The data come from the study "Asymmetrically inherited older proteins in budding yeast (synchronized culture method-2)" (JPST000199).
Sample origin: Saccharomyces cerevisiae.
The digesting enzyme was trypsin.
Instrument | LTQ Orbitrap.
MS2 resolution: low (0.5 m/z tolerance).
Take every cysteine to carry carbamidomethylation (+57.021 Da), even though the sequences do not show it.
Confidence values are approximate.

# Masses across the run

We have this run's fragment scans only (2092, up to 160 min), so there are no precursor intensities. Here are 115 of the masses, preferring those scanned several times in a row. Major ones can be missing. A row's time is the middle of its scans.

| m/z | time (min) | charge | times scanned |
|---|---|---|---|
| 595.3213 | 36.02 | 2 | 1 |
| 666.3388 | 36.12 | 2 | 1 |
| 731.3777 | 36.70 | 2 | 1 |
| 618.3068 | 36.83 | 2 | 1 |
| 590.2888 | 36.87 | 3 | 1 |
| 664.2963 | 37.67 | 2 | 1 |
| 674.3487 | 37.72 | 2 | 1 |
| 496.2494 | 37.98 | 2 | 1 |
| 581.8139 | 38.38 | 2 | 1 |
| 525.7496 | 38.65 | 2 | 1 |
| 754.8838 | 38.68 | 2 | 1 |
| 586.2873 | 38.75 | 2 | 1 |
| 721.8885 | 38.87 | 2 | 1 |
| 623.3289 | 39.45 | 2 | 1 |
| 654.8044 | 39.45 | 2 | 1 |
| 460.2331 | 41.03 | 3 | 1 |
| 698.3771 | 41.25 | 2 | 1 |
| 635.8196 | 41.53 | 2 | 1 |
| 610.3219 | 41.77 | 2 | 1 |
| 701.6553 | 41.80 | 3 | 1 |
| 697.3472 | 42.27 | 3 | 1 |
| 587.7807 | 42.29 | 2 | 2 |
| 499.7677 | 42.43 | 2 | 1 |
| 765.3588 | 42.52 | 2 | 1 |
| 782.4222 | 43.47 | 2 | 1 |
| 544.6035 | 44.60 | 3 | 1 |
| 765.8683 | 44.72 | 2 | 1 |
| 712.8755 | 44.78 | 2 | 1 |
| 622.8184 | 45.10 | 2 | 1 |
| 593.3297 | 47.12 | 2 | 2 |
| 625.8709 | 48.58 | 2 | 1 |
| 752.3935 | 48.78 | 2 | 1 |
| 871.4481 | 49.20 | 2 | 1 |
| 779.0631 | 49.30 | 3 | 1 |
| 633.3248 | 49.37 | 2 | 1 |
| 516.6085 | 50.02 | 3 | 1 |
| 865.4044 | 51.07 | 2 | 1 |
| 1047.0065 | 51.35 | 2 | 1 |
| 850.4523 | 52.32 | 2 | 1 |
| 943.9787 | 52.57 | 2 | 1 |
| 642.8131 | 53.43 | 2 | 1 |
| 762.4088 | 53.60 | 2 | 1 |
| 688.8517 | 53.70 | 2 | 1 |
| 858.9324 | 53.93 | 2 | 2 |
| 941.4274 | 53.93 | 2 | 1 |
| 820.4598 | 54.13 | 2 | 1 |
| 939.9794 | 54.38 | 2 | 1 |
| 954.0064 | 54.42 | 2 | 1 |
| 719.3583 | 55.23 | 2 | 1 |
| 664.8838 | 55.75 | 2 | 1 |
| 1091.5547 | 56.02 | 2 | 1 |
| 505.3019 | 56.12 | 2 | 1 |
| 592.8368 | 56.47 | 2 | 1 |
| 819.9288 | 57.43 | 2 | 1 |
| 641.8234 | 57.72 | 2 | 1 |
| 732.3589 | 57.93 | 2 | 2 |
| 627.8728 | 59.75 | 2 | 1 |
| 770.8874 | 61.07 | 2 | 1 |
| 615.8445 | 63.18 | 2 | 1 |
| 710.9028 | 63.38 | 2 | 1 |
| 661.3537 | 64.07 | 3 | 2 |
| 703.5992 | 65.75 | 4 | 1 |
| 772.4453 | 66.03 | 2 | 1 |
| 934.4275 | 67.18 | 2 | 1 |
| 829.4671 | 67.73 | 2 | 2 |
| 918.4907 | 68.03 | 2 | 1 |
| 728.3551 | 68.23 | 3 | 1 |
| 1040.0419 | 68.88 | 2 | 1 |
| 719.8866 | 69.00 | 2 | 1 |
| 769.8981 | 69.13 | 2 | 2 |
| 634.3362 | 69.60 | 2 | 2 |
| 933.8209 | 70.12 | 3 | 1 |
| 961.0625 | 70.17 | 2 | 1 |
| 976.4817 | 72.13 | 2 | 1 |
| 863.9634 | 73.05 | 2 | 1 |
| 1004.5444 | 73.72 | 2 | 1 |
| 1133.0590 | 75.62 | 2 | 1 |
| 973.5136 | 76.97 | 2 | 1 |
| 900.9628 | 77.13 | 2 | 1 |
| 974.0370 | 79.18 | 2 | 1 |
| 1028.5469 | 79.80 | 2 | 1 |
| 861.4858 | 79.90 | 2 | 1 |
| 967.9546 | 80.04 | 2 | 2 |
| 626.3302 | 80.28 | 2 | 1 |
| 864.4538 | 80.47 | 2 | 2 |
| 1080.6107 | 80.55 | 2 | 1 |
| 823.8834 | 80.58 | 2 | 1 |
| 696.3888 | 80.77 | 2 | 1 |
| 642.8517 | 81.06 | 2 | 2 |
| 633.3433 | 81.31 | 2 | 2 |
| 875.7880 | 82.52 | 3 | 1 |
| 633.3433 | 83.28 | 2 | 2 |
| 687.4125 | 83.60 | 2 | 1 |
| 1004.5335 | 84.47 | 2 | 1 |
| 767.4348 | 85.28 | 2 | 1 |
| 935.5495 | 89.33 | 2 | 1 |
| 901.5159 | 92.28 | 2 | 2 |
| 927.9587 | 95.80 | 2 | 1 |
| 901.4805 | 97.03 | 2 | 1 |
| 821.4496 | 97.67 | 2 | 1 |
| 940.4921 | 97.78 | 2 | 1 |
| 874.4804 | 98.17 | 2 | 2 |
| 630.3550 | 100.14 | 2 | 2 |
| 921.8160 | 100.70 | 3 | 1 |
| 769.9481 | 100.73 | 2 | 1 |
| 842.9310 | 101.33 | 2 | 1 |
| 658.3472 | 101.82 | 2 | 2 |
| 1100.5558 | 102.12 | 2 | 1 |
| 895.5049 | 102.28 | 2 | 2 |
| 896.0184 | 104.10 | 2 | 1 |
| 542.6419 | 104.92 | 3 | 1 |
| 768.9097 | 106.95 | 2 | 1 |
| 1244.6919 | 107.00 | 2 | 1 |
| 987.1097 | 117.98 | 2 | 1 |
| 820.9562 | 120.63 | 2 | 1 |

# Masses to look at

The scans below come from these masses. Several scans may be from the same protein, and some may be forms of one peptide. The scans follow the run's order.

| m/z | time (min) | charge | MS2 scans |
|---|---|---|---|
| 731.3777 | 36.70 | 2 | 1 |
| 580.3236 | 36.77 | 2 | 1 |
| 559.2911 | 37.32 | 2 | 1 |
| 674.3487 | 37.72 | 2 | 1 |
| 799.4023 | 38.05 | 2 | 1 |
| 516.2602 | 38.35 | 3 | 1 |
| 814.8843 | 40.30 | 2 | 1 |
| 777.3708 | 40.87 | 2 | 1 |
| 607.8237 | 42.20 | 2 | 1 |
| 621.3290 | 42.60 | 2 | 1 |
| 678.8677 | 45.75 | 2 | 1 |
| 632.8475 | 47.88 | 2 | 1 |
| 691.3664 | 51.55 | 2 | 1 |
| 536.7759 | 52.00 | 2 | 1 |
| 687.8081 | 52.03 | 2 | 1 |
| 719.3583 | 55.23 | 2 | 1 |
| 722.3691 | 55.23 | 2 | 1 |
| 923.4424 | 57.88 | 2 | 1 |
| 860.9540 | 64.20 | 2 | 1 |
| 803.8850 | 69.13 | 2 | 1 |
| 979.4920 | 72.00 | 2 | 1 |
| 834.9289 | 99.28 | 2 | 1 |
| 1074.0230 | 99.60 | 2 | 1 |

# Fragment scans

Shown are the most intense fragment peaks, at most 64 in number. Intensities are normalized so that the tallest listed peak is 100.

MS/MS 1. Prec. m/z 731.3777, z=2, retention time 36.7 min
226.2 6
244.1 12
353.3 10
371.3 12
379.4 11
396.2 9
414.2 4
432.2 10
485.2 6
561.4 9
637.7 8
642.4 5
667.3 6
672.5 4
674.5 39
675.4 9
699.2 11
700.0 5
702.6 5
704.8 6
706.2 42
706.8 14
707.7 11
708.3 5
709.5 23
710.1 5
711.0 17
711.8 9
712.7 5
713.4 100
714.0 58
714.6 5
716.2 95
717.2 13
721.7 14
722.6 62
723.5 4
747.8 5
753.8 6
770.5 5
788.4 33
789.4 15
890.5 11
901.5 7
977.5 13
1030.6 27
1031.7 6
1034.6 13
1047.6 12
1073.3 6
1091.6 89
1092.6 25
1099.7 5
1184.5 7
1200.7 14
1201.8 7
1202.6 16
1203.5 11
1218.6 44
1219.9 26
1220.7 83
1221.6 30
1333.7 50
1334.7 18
Peak identities:
226.2	y2-H2O
244.1	y2
353.3	b3-H2O
371.3	b3
432.2	y4
485.2	b5
561.4	y5
667.3	y13++
674.5	y6
675.4	y6 isotope
722.6	precursor-H2O++
770.5	b8-H2O
788.4	b8
789.4	y7
890.5	y8
901.5	b9
977.5	y9
1030.6	b10
1031.7	b10 isotope
1034.6	y10
1091.6	y11
1092.6	y11 isotope
1099.7	b11-H2O
1200.7	b12-H2O
1201.8	b12-H2O isotope
1202.6	y12-H2O
1218.6	b12
1220.7	y12
1221.6	y12 isotope
1333.7	y13
1334.7	y13 isotope
Best hit: KIEGGSTDIESTPK
Chance of being right: 0.99
Protein: Histone chaperone ASF1 (ASF1, P32447)

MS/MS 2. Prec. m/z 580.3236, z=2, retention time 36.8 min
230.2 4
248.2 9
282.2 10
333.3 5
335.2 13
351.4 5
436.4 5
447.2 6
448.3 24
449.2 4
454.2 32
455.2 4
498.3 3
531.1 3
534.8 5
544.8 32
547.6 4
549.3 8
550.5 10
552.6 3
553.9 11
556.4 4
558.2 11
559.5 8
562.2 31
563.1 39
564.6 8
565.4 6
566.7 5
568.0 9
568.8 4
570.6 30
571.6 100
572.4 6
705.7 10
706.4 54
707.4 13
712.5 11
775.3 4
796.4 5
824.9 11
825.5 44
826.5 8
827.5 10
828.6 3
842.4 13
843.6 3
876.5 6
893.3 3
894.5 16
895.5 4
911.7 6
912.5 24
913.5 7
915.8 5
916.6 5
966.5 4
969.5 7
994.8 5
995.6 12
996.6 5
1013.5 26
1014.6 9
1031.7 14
Peak identities: none
Best hit: unknown

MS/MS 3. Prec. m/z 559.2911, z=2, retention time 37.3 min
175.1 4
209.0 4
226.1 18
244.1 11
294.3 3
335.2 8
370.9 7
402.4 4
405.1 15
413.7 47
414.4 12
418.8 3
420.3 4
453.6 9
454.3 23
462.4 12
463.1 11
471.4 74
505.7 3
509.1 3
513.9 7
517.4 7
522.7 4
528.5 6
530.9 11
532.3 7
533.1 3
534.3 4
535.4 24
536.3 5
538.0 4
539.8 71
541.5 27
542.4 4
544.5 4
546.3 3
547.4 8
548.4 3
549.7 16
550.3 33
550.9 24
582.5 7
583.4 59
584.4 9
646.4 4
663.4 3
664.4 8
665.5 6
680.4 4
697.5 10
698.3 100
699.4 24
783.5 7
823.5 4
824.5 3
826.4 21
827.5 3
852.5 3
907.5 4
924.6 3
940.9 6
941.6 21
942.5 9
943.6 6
Peak identities:
402.4	b4-H2O
420.3	b4
454.3	y3
517.4	b5-H2O
530.9	y8++
535.4	b5
536.3	b5 isotope
550.3	precursor-H2O++
583.4	y4
584.4	y4 isotope
646.4	b6-H2O
664.4	b6
680.4	y5-H2O
698.3	y5
699.4	y5 isotope
Best hit: GLDK(+6.02)DELCR(+6.02)
Chance of being right: 0.95
Protein: NAD-specific glutamate dehydrogenase (GDH2, P33327)

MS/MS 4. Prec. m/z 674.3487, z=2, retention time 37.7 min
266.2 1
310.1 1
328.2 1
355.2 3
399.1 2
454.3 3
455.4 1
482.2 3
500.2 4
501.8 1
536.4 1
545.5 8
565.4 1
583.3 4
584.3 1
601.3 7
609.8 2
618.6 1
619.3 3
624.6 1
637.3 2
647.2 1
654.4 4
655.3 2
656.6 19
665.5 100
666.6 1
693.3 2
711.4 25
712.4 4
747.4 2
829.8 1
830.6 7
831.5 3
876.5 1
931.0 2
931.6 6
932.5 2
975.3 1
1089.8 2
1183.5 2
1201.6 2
Peak identities:
500.2	b5-H2O
545.5	y11++
665.5	precursor-H2O++
830.6	y8
831.5	y8 isotope
931.6	y9
932.5	y9 isotope
Best hit: EESATLGAEVAHK(+6.02)
Chance of being right: 0.85
Protein: Chromatin structure-remodeling complex protein RSC8 (RSC8, P43609)

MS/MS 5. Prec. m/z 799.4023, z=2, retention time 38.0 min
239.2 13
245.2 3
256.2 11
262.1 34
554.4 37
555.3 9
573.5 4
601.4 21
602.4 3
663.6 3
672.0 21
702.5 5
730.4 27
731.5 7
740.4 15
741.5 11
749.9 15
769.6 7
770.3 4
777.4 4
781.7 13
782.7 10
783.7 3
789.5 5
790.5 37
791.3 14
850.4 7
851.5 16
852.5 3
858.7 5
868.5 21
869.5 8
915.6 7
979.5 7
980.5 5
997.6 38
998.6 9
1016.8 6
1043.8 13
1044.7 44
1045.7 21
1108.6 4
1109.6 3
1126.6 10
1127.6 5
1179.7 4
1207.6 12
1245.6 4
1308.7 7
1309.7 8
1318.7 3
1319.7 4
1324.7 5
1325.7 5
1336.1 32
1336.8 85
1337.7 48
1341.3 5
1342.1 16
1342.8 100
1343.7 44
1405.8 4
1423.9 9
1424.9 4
Peak identities:
262.1	y2
601.4	y5
602.4	y5 isotope
769.6	b8
790.5	precursor-H2O++
979.5	b10-H2O
980.5	b10-H2O isotope
997.6	b10
998.6	b10 isotope
1207.6	b12
1308.7	a13
1318.7	b13-H2O
1336.8	b13
1337.7	b13 isotope
1405.8	b14-H2O
1423.9	b14
Best hit: (+42.01)-MASSVPGPIDLPESR
Chance of being right: 0.85
Next best: (+42.01)-MASSVPGPIDPLESR, probability 0.10
The peaks leave doubt about the order of one residue pair.
Protein: Sideroflexin FSF1 (FSF1, Q12029)

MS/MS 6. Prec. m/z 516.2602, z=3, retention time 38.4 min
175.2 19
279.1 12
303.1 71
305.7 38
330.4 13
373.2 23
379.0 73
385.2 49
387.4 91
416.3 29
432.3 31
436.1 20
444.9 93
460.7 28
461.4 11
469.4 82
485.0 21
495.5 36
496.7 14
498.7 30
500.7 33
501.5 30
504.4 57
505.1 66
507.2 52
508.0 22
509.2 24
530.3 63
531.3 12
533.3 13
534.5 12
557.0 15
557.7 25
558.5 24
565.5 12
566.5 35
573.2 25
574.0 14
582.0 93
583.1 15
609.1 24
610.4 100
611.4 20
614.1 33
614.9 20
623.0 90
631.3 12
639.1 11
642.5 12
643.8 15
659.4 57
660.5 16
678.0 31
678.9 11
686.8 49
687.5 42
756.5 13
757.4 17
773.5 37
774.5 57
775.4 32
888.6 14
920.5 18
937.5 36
Peak identities:
175.2	y1
303.1	y2
305.7	b5++
330.4	y5++
385.2	b3
387.4	b6++
416.3	y3
444.9	b7++
469.4	y7++
509.2	b8++
530.3	y4
531.3	y4 isotope
533.3	y8++
566.5	b9++
582.0	y9++
610.4	b5
611.4	b5 isotope
623.0	b10++
659.4	y5
660.5	y5 isotope
686.8	b11++
757.4	y6-NH3
773.5	b6
774.5	y6
775.4	y6 isotope
888.6	b7
937.5	y7
Best hit: IRDPQYDENIQR
Chance of being right: 0.99
Protein: Nuclear mRNA export protein SAC3 (SAC3, P46674)

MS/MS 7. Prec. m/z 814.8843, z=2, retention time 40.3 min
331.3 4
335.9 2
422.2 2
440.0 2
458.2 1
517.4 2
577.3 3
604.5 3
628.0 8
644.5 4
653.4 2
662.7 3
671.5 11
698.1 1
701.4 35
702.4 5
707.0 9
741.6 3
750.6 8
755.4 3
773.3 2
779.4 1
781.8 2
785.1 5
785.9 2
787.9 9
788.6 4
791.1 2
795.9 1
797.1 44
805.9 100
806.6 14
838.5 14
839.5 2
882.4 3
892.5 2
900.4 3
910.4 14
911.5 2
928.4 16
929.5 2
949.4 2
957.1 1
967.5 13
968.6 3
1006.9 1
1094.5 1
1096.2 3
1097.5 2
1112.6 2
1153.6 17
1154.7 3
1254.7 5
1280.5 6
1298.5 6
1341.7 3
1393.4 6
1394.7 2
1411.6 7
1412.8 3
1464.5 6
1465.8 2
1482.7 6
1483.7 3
Peak identities:
331.3	y3
458.2	b5-H2O
517.4	y4
577.3	y10++
604.5	y5
628.0	y11++
671.5	y12++
701.4	y6
702.4	y6 isotope
707.0	y13++
750.6	y14++
773.3	b8-H2O
805.9	precursor-H2O++
838.5	y7
839.5	y7 isotope
900.4	a9
910.4	b9-H2O
911.5	b9-H2O isotope
928.4	b9
929.5	b9 isotope
949.4	y8-H2O
967.5	y8
968.6	y8 isotope
1094.5	b11-H2O
1153.6	y10
1154.7	y10 isotope
1254.7	y11
1280.5	b12-H2O
1298.5	b12
1341.7	y12
1394.7	y13-H2O
1411.6	b13
1482.7	b14
1483.7	b14 isotope
Best hit: ESASTGEEHPSWIAK
Chance of being right: 0.99
Protein: Bud site selection protein 22 (BUD22, Q04347)

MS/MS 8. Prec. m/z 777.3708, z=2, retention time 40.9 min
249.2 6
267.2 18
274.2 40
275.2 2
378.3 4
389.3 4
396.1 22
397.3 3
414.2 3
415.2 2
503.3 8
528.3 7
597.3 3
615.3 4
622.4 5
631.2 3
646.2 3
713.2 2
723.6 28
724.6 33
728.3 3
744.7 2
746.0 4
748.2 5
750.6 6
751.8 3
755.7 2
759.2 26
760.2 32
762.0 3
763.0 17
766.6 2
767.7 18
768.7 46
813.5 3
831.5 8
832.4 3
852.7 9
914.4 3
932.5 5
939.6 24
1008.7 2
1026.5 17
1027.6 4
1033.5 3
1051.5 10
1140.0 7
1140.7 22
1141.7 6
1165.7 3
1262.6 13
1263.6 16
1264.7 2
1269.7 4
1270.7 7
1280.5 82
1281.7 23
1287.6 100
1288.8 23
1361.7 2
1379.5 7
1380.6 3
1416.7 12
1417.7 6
Peak identities:
249.2	b2-H2O
267.2	b2
378.3	y3-NH3
396.1	b3-H2O
397.3	b3-H2O isotope
414.2	b3
528.3	b4
597.3	b5-H2O
615.3	b5
622.4	y5
723.6	y6
768.7	precursor-H2O++
813.5	b7-H2O
831.5	b7
832.4	b7 isotope
852.7	y7
914.4	b8-H2O
932.5	b8
939.6	y8
1008.7	y9-H2O
1026.5	y9
1140.7	y10
1269.7	y11-H2O
1270.7	y11-NH3
1287.6	y11
1416.7	y12
1417.7	y12 isotope
Best hit: HEFNSSETLNDVR(+6.02)
Chance of being right: 0.99
Protein: UBX domain-containing protein 7 (UBX7, P38349)

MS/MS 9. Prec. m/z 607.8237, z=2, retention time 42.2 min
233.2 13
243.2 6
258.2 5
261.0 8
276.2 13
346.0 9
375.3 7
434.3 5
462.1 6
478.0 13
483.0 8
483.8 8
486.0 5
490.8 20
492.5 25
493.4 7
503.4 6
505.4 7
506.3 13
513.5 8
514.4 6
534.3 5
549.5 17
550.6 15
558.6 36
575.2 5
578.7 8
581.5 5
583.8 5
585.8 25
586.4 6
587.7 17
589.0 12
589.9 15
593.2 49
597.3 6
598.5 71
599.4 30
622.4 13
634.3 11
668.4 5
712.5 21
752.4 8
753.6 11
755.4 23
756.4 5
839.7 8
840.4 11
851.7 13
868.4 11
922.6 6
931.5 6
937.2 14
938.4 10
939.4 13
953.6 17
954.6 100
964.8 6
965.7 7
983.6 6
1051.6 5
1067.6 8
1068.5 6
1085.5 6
Peak identities:
233.2	a2
243.2	b2-H2O
375.3	b3
478.0	y8++
503.4	b4
534.3	y9++
712.5	y6
840.4	y7
954.6	y8
1067.6	y9
1068.5	y9 isotope
Best hit: FINQLSTEEK(+6.02)
Chance of being right: 0.99
Protein: Protein TMA108 (TMA108, P40462)

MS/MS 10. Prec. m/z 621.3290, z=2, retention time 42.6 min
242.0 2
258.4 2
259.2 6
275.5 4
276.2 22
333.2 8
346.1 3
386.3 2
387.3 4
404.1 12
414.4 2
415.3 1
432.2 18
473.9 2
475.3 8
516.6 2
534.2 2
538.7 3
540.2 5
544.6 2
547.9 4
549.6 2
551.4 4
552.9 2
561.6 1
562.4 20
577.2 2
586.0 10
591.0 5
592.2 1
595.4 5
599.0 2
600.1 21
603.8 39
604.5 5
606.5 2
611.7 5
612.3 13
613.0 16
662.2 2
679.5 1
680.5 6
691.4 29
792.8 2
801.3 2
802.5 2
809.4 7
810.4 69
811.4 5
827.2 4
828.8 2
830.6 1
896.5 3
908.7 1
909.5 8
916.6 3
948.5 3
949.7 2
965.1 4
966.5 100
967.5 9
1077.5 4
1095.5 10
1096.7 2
Peak identities:
259.2	b2-NH3
276.2	b2
333.2	b3
404.1	a4
432.2	b4
547.9	y10++
612.3	precursor-H2O++
810.4	y7
811.4	y7 isotope
909.5	y8
948.5	y9-H2O
949.7	y9-H2O isotope
966.5	y9
967.5	y9 isotope
1077.5	y10-NH3
Best hit: FQGVLESEAQK(+6.02)
Chance of being right: 0.65
Protein: DNA-directed RNA polymerase III subunit RPC6 (RPC34, P32910), if the peptide is right

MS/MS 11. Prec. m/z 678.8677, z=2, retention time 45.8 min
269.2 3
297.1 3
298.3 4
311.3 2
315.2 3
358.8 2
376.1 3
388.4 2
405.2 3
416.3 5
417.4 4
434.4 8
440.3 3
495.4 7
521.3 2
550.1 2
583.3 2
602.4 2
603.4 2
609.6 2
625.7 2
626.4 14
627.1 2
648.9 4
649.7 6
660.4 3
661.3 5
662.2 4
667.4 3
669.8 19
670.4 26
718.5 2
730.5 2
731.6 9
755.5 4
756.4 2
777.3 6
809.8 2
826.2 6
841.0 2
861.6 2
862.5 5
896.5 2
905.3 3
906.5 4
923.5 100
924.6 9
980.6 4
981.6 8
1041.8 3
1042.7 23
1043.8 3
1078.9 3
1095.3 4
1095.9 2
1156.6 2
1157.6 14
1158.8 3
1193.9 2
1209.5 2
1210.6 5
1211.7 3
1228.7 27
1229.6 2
Peak identities:
416.3	b4-H2O
434.4	b4
495.4	y4
602.4	b6
626.4	y5
669.8	precursor-H2O++
731.6	b7
755.5	y6
756.4	y6 isotope
862.5	b8
906.5	y8-NH3
923.5	y8
924.6	y8 isotope
Best hit: K(+6.02)ADLPAEMLNDK(+6.02)
Chance of being right: 0.80
Protein: Hypoxanthine-guanine phosphoribosyltransferase (HPT1, Q04178), if the peptide is right

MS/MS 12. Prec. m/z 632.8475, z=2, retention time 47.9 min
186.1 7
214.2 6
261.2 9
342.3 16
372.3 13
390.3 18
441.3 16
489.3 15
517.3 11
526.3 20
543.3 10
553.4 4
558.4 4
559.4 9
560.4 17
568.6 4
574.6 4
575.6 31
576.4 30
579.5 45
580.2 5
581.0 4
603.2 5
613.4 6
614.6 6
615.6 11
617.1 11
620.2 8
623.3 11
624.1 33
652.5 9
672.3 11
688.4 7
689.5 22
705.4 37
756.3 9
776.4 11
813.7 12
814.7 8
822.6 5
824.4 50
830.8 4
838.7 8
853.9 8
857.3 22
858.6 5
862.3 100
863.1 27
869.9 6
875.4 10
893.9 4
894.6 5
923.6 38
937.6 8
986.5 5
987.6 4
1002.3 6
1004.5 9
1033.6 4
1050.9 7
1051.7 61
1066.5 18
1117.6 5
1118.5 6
Peak identities:
261.2	y2
342.3	b3-NH3
372.3	y3-H2O
390.3	y3
543.3	y5-NH3
558.4	b5
560.4	y5
624.1	precursor-H2O++
688.4	b6-NH3
689.5	y6-H2O
705.4	b6
858.6	b8-NH3
875.4	b8
986.5	b9-H2O
1004.5	b9
1118.5	b10
Best hit: MARAKFGLENK
Chance of being right: 0.99
Protein: THO complex subunit THP2 (THP2, O13539)

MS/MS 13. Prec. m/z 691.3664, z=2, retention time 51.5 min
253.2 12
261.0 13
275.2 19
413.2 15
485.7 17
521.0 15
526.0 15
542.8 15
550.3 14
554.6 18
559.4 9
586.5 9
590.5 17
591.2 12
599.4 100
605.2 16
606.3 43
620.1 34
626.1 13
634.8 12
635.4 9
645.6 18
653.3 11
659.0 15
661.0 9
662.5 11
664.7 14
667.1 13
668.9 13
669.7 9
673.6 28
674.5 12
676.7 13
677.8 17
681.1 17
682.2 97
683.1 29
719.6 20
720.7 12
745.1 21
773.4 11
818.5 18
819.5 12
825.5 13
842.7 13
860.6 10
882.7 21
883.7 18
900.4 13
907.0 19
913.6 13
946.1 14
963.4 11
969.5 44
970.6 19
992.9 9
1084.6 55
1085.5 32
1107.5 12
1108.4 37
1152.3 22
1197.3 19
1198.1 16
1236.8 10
Peak identities:
275.2	y2
413.2	b4
542.8	y9++
599.4	y10++
606.3	y5
682.2	precursor-H2O++
969.5	y8
970.6	y8 isotope
1084.6	y9
1085.5	y9 isotope
1107.5	b10
Best hit: LALDSYISEDKK
Chance of being right: 0.99
Protein: ATP-dependent helicase FUN30 (FUN30, P31380)

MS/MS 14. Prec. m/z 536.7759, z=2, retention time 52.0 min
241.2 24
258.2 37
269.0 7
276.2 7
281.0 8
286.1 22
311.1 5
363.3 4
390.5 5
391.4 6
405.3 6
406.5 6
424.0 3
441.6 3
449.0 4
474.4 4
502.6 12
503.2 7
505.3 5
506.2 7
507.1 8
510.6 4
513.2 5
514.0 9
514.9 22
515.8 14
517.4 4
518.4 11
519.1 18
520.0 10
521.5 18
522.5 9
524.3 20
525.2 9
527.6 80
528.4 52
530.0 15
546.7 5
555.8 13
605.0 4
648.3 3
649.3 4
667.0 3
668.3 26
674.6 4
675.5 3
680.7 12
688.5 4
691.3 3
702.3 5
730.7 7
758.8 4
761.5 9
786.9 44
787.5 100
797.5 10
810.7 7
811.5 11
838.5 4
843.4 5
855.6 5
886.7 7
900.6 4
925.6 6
Peak identities: none
Best hit: not identified

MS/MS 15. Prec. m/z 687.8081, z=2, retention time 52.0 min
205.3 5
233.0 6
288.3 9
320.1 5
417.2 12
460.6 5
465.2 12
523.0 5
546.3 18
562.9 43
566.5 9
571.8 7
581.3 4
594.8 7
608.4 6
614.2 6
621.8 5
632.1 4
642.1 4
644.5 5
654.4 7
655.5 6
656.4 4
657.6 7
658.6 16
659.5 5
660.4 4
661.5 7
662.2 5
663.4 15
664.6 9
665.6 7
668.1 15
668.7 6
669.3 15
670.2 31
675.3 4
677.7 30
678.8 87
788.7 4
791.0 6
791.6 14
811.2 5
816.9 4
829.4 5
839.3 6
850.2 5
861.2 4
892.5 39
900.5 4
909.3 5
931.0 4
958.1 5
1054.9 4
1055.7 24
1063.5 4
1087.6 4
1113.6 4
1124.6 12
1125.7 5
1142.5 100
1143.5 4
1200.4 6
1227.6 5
Peak identities:
205.3	a2
233.0	b2
288.3	y2
320.1	b3
417.2	y3
465.2	b4-H2O
546.3	y4
562.9	y9-H2O++
566.5	b5-H2O
571.8	y9++
677.7	y5
678.8	precursor-H2O++
791.6	y6
829.4	b7
892.5	y7
1055.7	y8
1087.6	b9
1124.6	y9-H2O
1142.5	y9
1143.5	y9 isotope
Best hit: TMSYTNMEEIR
Chance of being right: 0.99
Protein: Helicase SEN1 (SEN1, Q00416)

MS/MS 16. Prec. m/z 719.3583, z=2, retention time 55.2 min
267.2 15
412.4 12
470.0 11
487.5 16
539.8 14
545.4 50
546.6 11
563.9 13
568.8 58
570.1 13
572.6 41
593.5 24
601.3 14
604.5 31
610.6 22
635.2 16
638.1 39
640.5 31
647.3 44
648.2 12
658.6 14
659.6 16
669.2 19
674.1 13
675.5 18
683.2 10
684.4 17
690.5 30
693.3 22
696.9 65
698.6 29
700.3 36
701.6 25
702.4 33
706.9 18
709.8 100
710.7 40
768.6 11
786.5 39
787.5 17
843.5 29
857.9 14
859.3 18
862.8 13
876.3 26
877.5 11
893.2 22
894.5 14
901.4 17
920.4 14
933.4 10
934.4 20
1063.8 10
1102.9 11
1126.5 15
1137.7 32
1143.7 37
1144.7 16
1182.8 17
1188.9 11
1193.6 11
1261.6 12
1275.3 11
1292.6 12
Peak identities:
267.2	a2
545.4	y5
546.6	y5 isotope
572.6	y10++
635.2	b5-NH3
638.1	y11++
658.6	y6
786.5	y7
787.5	y7 isotope
876.3	b7-NH3
893.2	b7
933.4	b8-NH3
1143.7	y10
1144.7	y10 isotope
Best hit: YMNNEQIGELVK
Chance of being right: 0.90
Protein: Nonsense-mediated mRNA decay protein 5 (NMD5, P46970)

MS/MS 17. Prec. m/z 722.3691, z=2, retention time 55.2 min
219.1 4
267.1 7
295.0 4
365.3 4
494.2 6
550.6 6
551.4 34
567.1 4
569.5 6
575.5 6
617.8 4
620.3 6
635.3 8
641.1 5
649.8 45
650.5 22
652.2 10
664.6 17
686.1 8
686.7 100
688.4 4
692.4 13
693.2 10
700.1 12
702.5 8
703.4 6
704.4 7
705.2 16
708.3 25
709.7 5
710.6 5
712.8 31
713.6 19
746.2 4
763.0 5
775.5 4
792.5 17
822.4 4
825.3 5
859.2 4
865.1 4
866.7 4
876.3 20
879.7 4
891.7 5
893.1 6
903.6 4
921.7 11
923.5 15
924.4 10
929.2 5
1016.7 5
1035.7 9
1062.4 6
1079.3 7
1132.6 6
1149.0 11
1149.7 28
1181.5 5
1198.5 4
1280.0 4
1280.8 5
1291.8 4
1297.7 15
Relative to scan 16, the neutral mass is about 6.02 Da heavier. Shifted by that mass, divided by the ion's charge: that scan's y5 to 551.4, y6 to 664.6, y7 to 792.5, y10 to 1149.7, y10++ to 575.5.
Peak identities:
267.1	a2
365.3	y3
551.4	y5
575.5	y10++
635.3	b5-NH3
641.1	y11++
652.2	b5
664.6	y6
775.5	y7-NH3
792.5	y7
876.3	b7-NH3
903.6	y8-H2O
921.7	y8
1035.7	y9
1132.6	y10-NH3
1149.7	y10
1280.8	y11
1291.8	b11
Best hit: YMNNEQIGELVK(+6.02)
Chance of being right: 0.99
Protein: Nonsense-mediated mRNA decay protein 5 (NMD5, P46970)

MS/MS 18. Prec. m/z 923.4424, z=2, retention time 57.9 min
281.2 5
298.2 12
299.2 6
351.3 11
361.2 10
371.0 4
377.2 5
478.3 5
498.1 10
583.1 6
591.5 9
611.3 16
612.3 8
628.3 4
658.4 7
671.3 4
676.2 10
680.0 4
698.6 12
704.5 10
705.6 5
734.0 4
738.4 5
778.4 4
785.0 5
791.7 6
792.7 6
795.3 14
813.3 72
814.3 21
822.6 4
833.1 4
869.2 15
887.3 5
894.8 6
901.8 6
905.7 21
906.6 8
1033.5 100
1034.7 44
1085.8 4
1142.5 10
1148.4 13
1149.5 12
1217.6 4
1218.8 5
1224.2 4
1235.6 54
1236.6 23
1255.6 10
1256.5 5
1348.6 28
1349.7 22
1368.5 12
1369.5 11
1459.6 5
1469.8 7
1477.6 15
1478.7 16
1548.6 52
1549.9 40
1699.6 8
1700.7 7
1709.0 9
Peak identities:
298.2	b2
377.2	y3
478.3	y4
498.1	b4
583.1	a5
591.5	y5
611.3	b5
612.3	b5 isotope
628.3	b11++
680.0	b6-H2O
704.5	y6
705.6	y6 isotope
795.3	b7-H2O
813.3	b7
814.3	b7 isotope
1033.5	y9
1034.7	y9 isotope
1142.5	b10
1148.4	y10
1217.6	y11-H2O
1235.6	y11
1236.6	y11 isotope
1255.6	b11
1256.5	b11 isotope
1348.6	y12
1349.7	y12 isotope
1368.5	b12
1369.5	b12 isotope
1459.6	y13-H2O
1469.8	b13
1477.6	y13
1478.7	y13 isotope
1548.6	y14
1699.6	b15
1700.7	b15 isotope
1709.0	y15
Best hit: HCAEISDPTMLLTTEK
Chance of being right: 0.99
Protein: Sideroflexin FSF1 (FSF1, Q12029)

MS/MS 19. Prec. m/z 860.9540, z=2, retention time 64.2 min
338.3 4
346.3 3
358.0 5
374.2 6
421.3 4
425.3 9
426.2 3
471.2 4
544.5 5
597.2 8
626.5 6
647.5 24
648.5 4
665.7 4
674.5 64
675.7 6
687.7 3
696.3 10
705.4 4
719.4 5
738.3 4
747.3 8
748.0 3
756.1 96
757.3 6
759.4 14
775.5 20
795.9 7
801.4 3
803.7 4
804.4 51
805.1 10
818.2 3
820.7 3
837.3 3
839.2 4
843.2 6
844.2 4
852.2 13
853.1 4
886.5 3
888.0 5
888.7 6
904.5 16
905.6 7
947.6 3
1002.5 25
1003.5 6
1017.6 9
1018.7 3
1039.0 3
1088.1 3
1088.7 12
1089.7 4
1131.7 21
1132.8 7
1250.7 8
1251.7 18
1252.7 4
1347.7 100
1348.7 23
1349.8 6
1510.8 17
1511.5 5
Peak identities: none
Best hit: unknown

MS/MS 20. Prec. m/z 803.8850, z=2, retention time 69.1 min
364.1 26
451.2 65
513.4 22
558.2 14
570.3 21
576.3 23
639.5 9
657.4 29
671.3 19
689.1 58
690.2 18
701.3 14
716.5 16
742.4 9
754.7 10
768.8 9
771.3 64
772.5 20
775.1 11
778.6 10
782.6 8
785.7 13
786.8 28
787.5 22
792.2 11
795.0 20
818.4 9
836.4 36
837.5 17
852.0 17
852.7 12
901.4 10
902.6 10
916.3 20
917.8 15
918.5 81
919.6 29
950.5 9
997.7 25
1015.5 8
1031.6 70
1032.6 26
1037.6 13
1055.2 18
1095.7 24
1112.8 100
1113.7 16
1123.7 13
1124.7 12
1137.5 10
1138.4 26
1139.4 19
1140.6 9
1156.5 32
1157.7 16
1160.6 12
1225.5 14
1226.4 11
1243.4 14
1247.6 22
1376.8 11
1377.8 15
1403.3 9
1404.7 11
Peak identities:
558.2	b5-H2O
570.3	y5
576.3	b5
657.4	y6
671.3	b6-H2O
689.1	y12++
771.3	y7
772.5	y7 isotope
795.0	precursor-H2O++
818.4	b7-H2O
836.4	b7
837.5	b7 isotope
918.5	y8
919.6	y8 isotope
950.5	b8
1031.6	y9
1032.6	y9 isotope
1037.6	b9
1160.6	y10
1247.6	y11
1376.8	y12
Best hit: MVESEIFNSLSCGK(+6.02)
Chance of being right: 0.99
Protein: E3 ubiquitin-protein ligase listerin (RKR1, Q04781)

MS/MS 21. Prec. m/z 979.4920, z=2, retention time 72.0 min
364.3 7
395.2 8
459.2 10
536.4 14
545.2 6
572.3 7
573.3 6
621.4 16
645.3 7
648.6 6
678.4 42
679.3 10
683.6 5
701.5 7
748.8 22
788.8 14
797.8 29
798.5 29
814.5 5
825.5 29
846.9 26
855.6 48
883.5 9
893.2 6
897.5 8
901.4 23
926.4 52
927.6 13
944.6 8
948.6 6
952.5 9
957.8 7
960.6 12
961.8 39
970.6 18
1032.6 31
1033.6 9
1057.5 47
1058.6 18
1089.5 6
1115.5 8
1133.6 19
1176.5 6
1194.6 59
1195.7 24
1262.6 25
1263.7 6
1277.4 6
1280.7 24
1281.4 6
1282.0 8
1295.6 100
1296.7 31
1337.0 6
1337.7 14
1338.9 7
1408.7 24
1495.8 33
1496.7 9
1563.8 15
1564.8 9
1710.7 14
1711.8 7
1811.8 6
Peak identities:
825.5	y6
970.6	precursor-H2O++
1115.5	b10-H2O
1133.6	b10
1262.6	b11
1263.7	b11 isotope
1408.7	y11
1495.8	y12
1496.7	y12 isotope
Best hit: EFVSSNDIKLEFRDMK
Chance of being right: 0.90
Protein: Glucan endo-1,3-beta-D-glucosidase 2 (ACF2, Q12168)

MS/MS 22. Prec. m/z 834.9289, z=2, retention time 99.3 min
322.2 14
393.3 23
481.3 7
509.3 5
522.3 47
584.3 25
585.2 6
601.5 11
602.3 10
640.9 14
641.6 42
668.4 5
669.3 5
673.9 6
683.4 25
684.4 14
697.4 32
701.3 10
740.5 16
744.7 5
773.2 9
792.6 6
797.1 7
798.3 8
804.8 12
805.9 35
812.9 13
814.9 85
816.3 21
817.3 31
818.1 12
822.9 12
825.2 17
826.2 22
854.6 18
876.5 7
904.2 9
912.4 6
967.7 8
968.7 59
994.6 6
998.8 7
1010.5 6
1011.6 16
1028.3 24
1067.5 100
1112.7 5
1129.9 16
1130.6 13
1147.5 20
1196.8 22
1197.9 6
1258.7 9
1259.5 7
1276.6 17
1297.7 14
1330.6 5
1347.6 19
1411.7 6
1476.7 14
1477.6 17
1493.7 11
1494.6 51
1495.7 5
Peak identities:
584.3	b5-H2O
641.6	y5
683.4	b6-H2O
697.4	y12-H2O++
701.3	b6
740.5	y6
798.3	b7-NH3
826.2	precursor-H2O++
854.6	y7
912.4	b8-NH3
968.7	y8
1010.5	b9-H2O
1011.6	b9-NH3
1028.3	b9
1067.5	y9
1196.8	y10
1197.9	y10 isotope
1297.7	y11
1411.7	y12
Best hit: AWNTEVNNVLEAFR(+6.02)
Chance of being right: 0.99
Protein: Endoplasmic oxidoreductin-1 (ERO1, Q03103)

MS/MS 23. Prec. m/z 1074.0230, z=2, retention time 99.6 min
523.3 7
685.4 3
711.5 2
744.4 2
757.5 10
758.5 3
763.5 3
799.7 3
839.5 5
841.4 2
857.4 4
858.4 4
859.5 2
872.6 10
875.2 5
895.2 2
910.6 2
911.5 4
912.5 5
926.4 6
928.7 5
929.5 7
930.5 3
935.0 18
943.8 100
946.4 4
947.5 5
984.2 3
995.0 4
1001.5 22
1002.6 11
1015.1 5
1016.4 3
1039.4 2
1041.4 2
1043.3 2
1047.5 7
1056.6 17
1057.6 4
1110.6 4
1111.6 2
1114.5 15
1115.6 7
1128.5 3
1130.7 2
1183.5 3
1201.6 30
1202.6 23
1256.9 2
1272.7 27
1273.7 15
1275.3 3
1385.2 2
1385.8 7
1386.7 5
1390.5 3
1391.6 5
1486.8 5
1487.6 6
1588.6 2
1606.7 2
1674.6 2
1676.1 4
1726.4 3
Peak identities:
523.3	y4
744.4	b7-H2O
757.5	y6
758.5	y6 isotope
857.4	b8-H2O
872.6	y7
929.5	b9-NH3
930.5	b9-NH3 isotope
943.8	y17++
946.4	b9
1001.5	y8
1002.6	y8 isotope
1016.4	b10-NH3
1114.5	y9
1115.6	y9 isotope
1128.5	b11-H2O
1183.5	y10-H2O
1201.6	y10
1202.6	y10 isotope
1272.7	y11
1273.7	y11 isotope
1385.8	y12
1386.7	y12 isotope
1390.5	b13
1486.8	y13
1606.7	b15-H2O
Best hit: FNPNSTTLASIEDSFTQFK
Chance of being right: 0.99
Protein: Protein TMA108 (TMA108, P40462)

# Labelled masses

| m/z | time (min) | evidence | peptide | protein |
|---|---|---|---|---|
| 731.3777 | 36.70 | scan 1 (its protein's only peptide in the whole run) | KIEGGSTDIESTPK | ASF1 (rests on one peptide) |
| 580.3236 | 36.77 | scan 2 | not assigned | - |
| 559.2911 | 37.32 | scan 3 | GLDK(+6.02)DELCR(+6.02) | GDH2 |
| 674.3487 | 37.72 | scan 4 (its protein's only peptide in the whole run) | EESATLGAEVAHK(+6.02) | RSC8 (rests on one peptide) |
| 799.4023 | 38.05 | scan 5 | (+42.01)-MASSVPGPIDLPESR | FSF1 |
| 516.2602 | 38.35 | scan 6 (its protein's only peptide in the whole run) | IRDPQYDENIQR | SAC3 (rests on one peptide) |
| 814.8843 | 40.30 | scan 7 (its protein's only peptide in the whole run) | ESASTGEEHPSWIAK | BUD22 (rests on one peptide) |
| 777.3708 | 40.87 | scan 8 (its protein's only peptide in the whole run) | HEFNSSETLNDVR(+6.02) | UBX7 (rests on one peptide) |
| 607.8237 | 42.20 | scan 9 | FINQLSTEEK(+6.02) | TMA108 |
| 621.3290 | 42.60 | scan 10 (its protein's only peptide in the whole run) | FQGVLESEAQK(+6.02) (uncertain) | RPC34, if the peptide is right (rests on one peptide) |
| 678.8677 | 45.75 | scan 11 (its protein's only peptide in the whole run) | K(+6.02)ADLPAEMLNDK(+6.02) (uncertain) | HPT1, if the peptide is right (rests on one peptide) |
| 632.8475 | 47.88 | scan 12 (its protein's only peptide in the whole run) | MARAKFGLENK | THP2 (rests on one peptide) |
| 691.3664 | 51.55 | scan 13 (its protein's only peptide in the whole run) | LALDSYISEDKK | FUN30 (rests on one peptide) |
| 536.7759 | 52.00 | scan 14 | not assigned | - |
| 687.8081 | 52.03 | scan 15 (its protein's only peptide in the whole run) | TMSYTNMEEIR | SEN1 (rests on one peptide) |
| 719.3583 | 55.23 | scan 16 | YMNNEQIGELVK | NMD5 |
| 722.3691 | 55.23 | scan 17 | YMNNEQIGELVK(+6.02) | NMD5 |
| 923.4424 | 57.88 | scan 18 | HCAEISDPTMLLTTEK | FSF1 |
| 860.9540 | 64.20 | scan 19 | not assigned | - |
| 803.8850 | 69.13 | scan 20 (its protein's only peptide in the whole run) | MVESEIFNSLSCGK(+6.02) | RKR1 (rests on one peptide) |
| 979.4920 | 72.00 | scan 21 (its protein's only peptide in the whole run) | EFVSSNDIKLEFRDMK | ACF2 (rests on one peptide) |
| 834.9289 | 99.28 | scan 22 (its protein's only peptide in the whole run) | AWNTEVNNVLEAFR(+6.02) | ERO1 (rests on one peptide) |
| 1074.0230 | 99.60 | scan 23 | FNPNSTTLASIEDSFTQFK | TMA108 |

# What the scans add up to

- Scans 5 and 18: 2 peptides of Sideroflexin FSF1 (FSF1, Q12029). These scans cover residues 1-15 and 27-42 of its 327 residues.
- Scans 9 and 23: 2 peptides of Protein TMA108 (TMA108, P40462). These scans cover residues 42-60 and 515-524 of its 946 residues.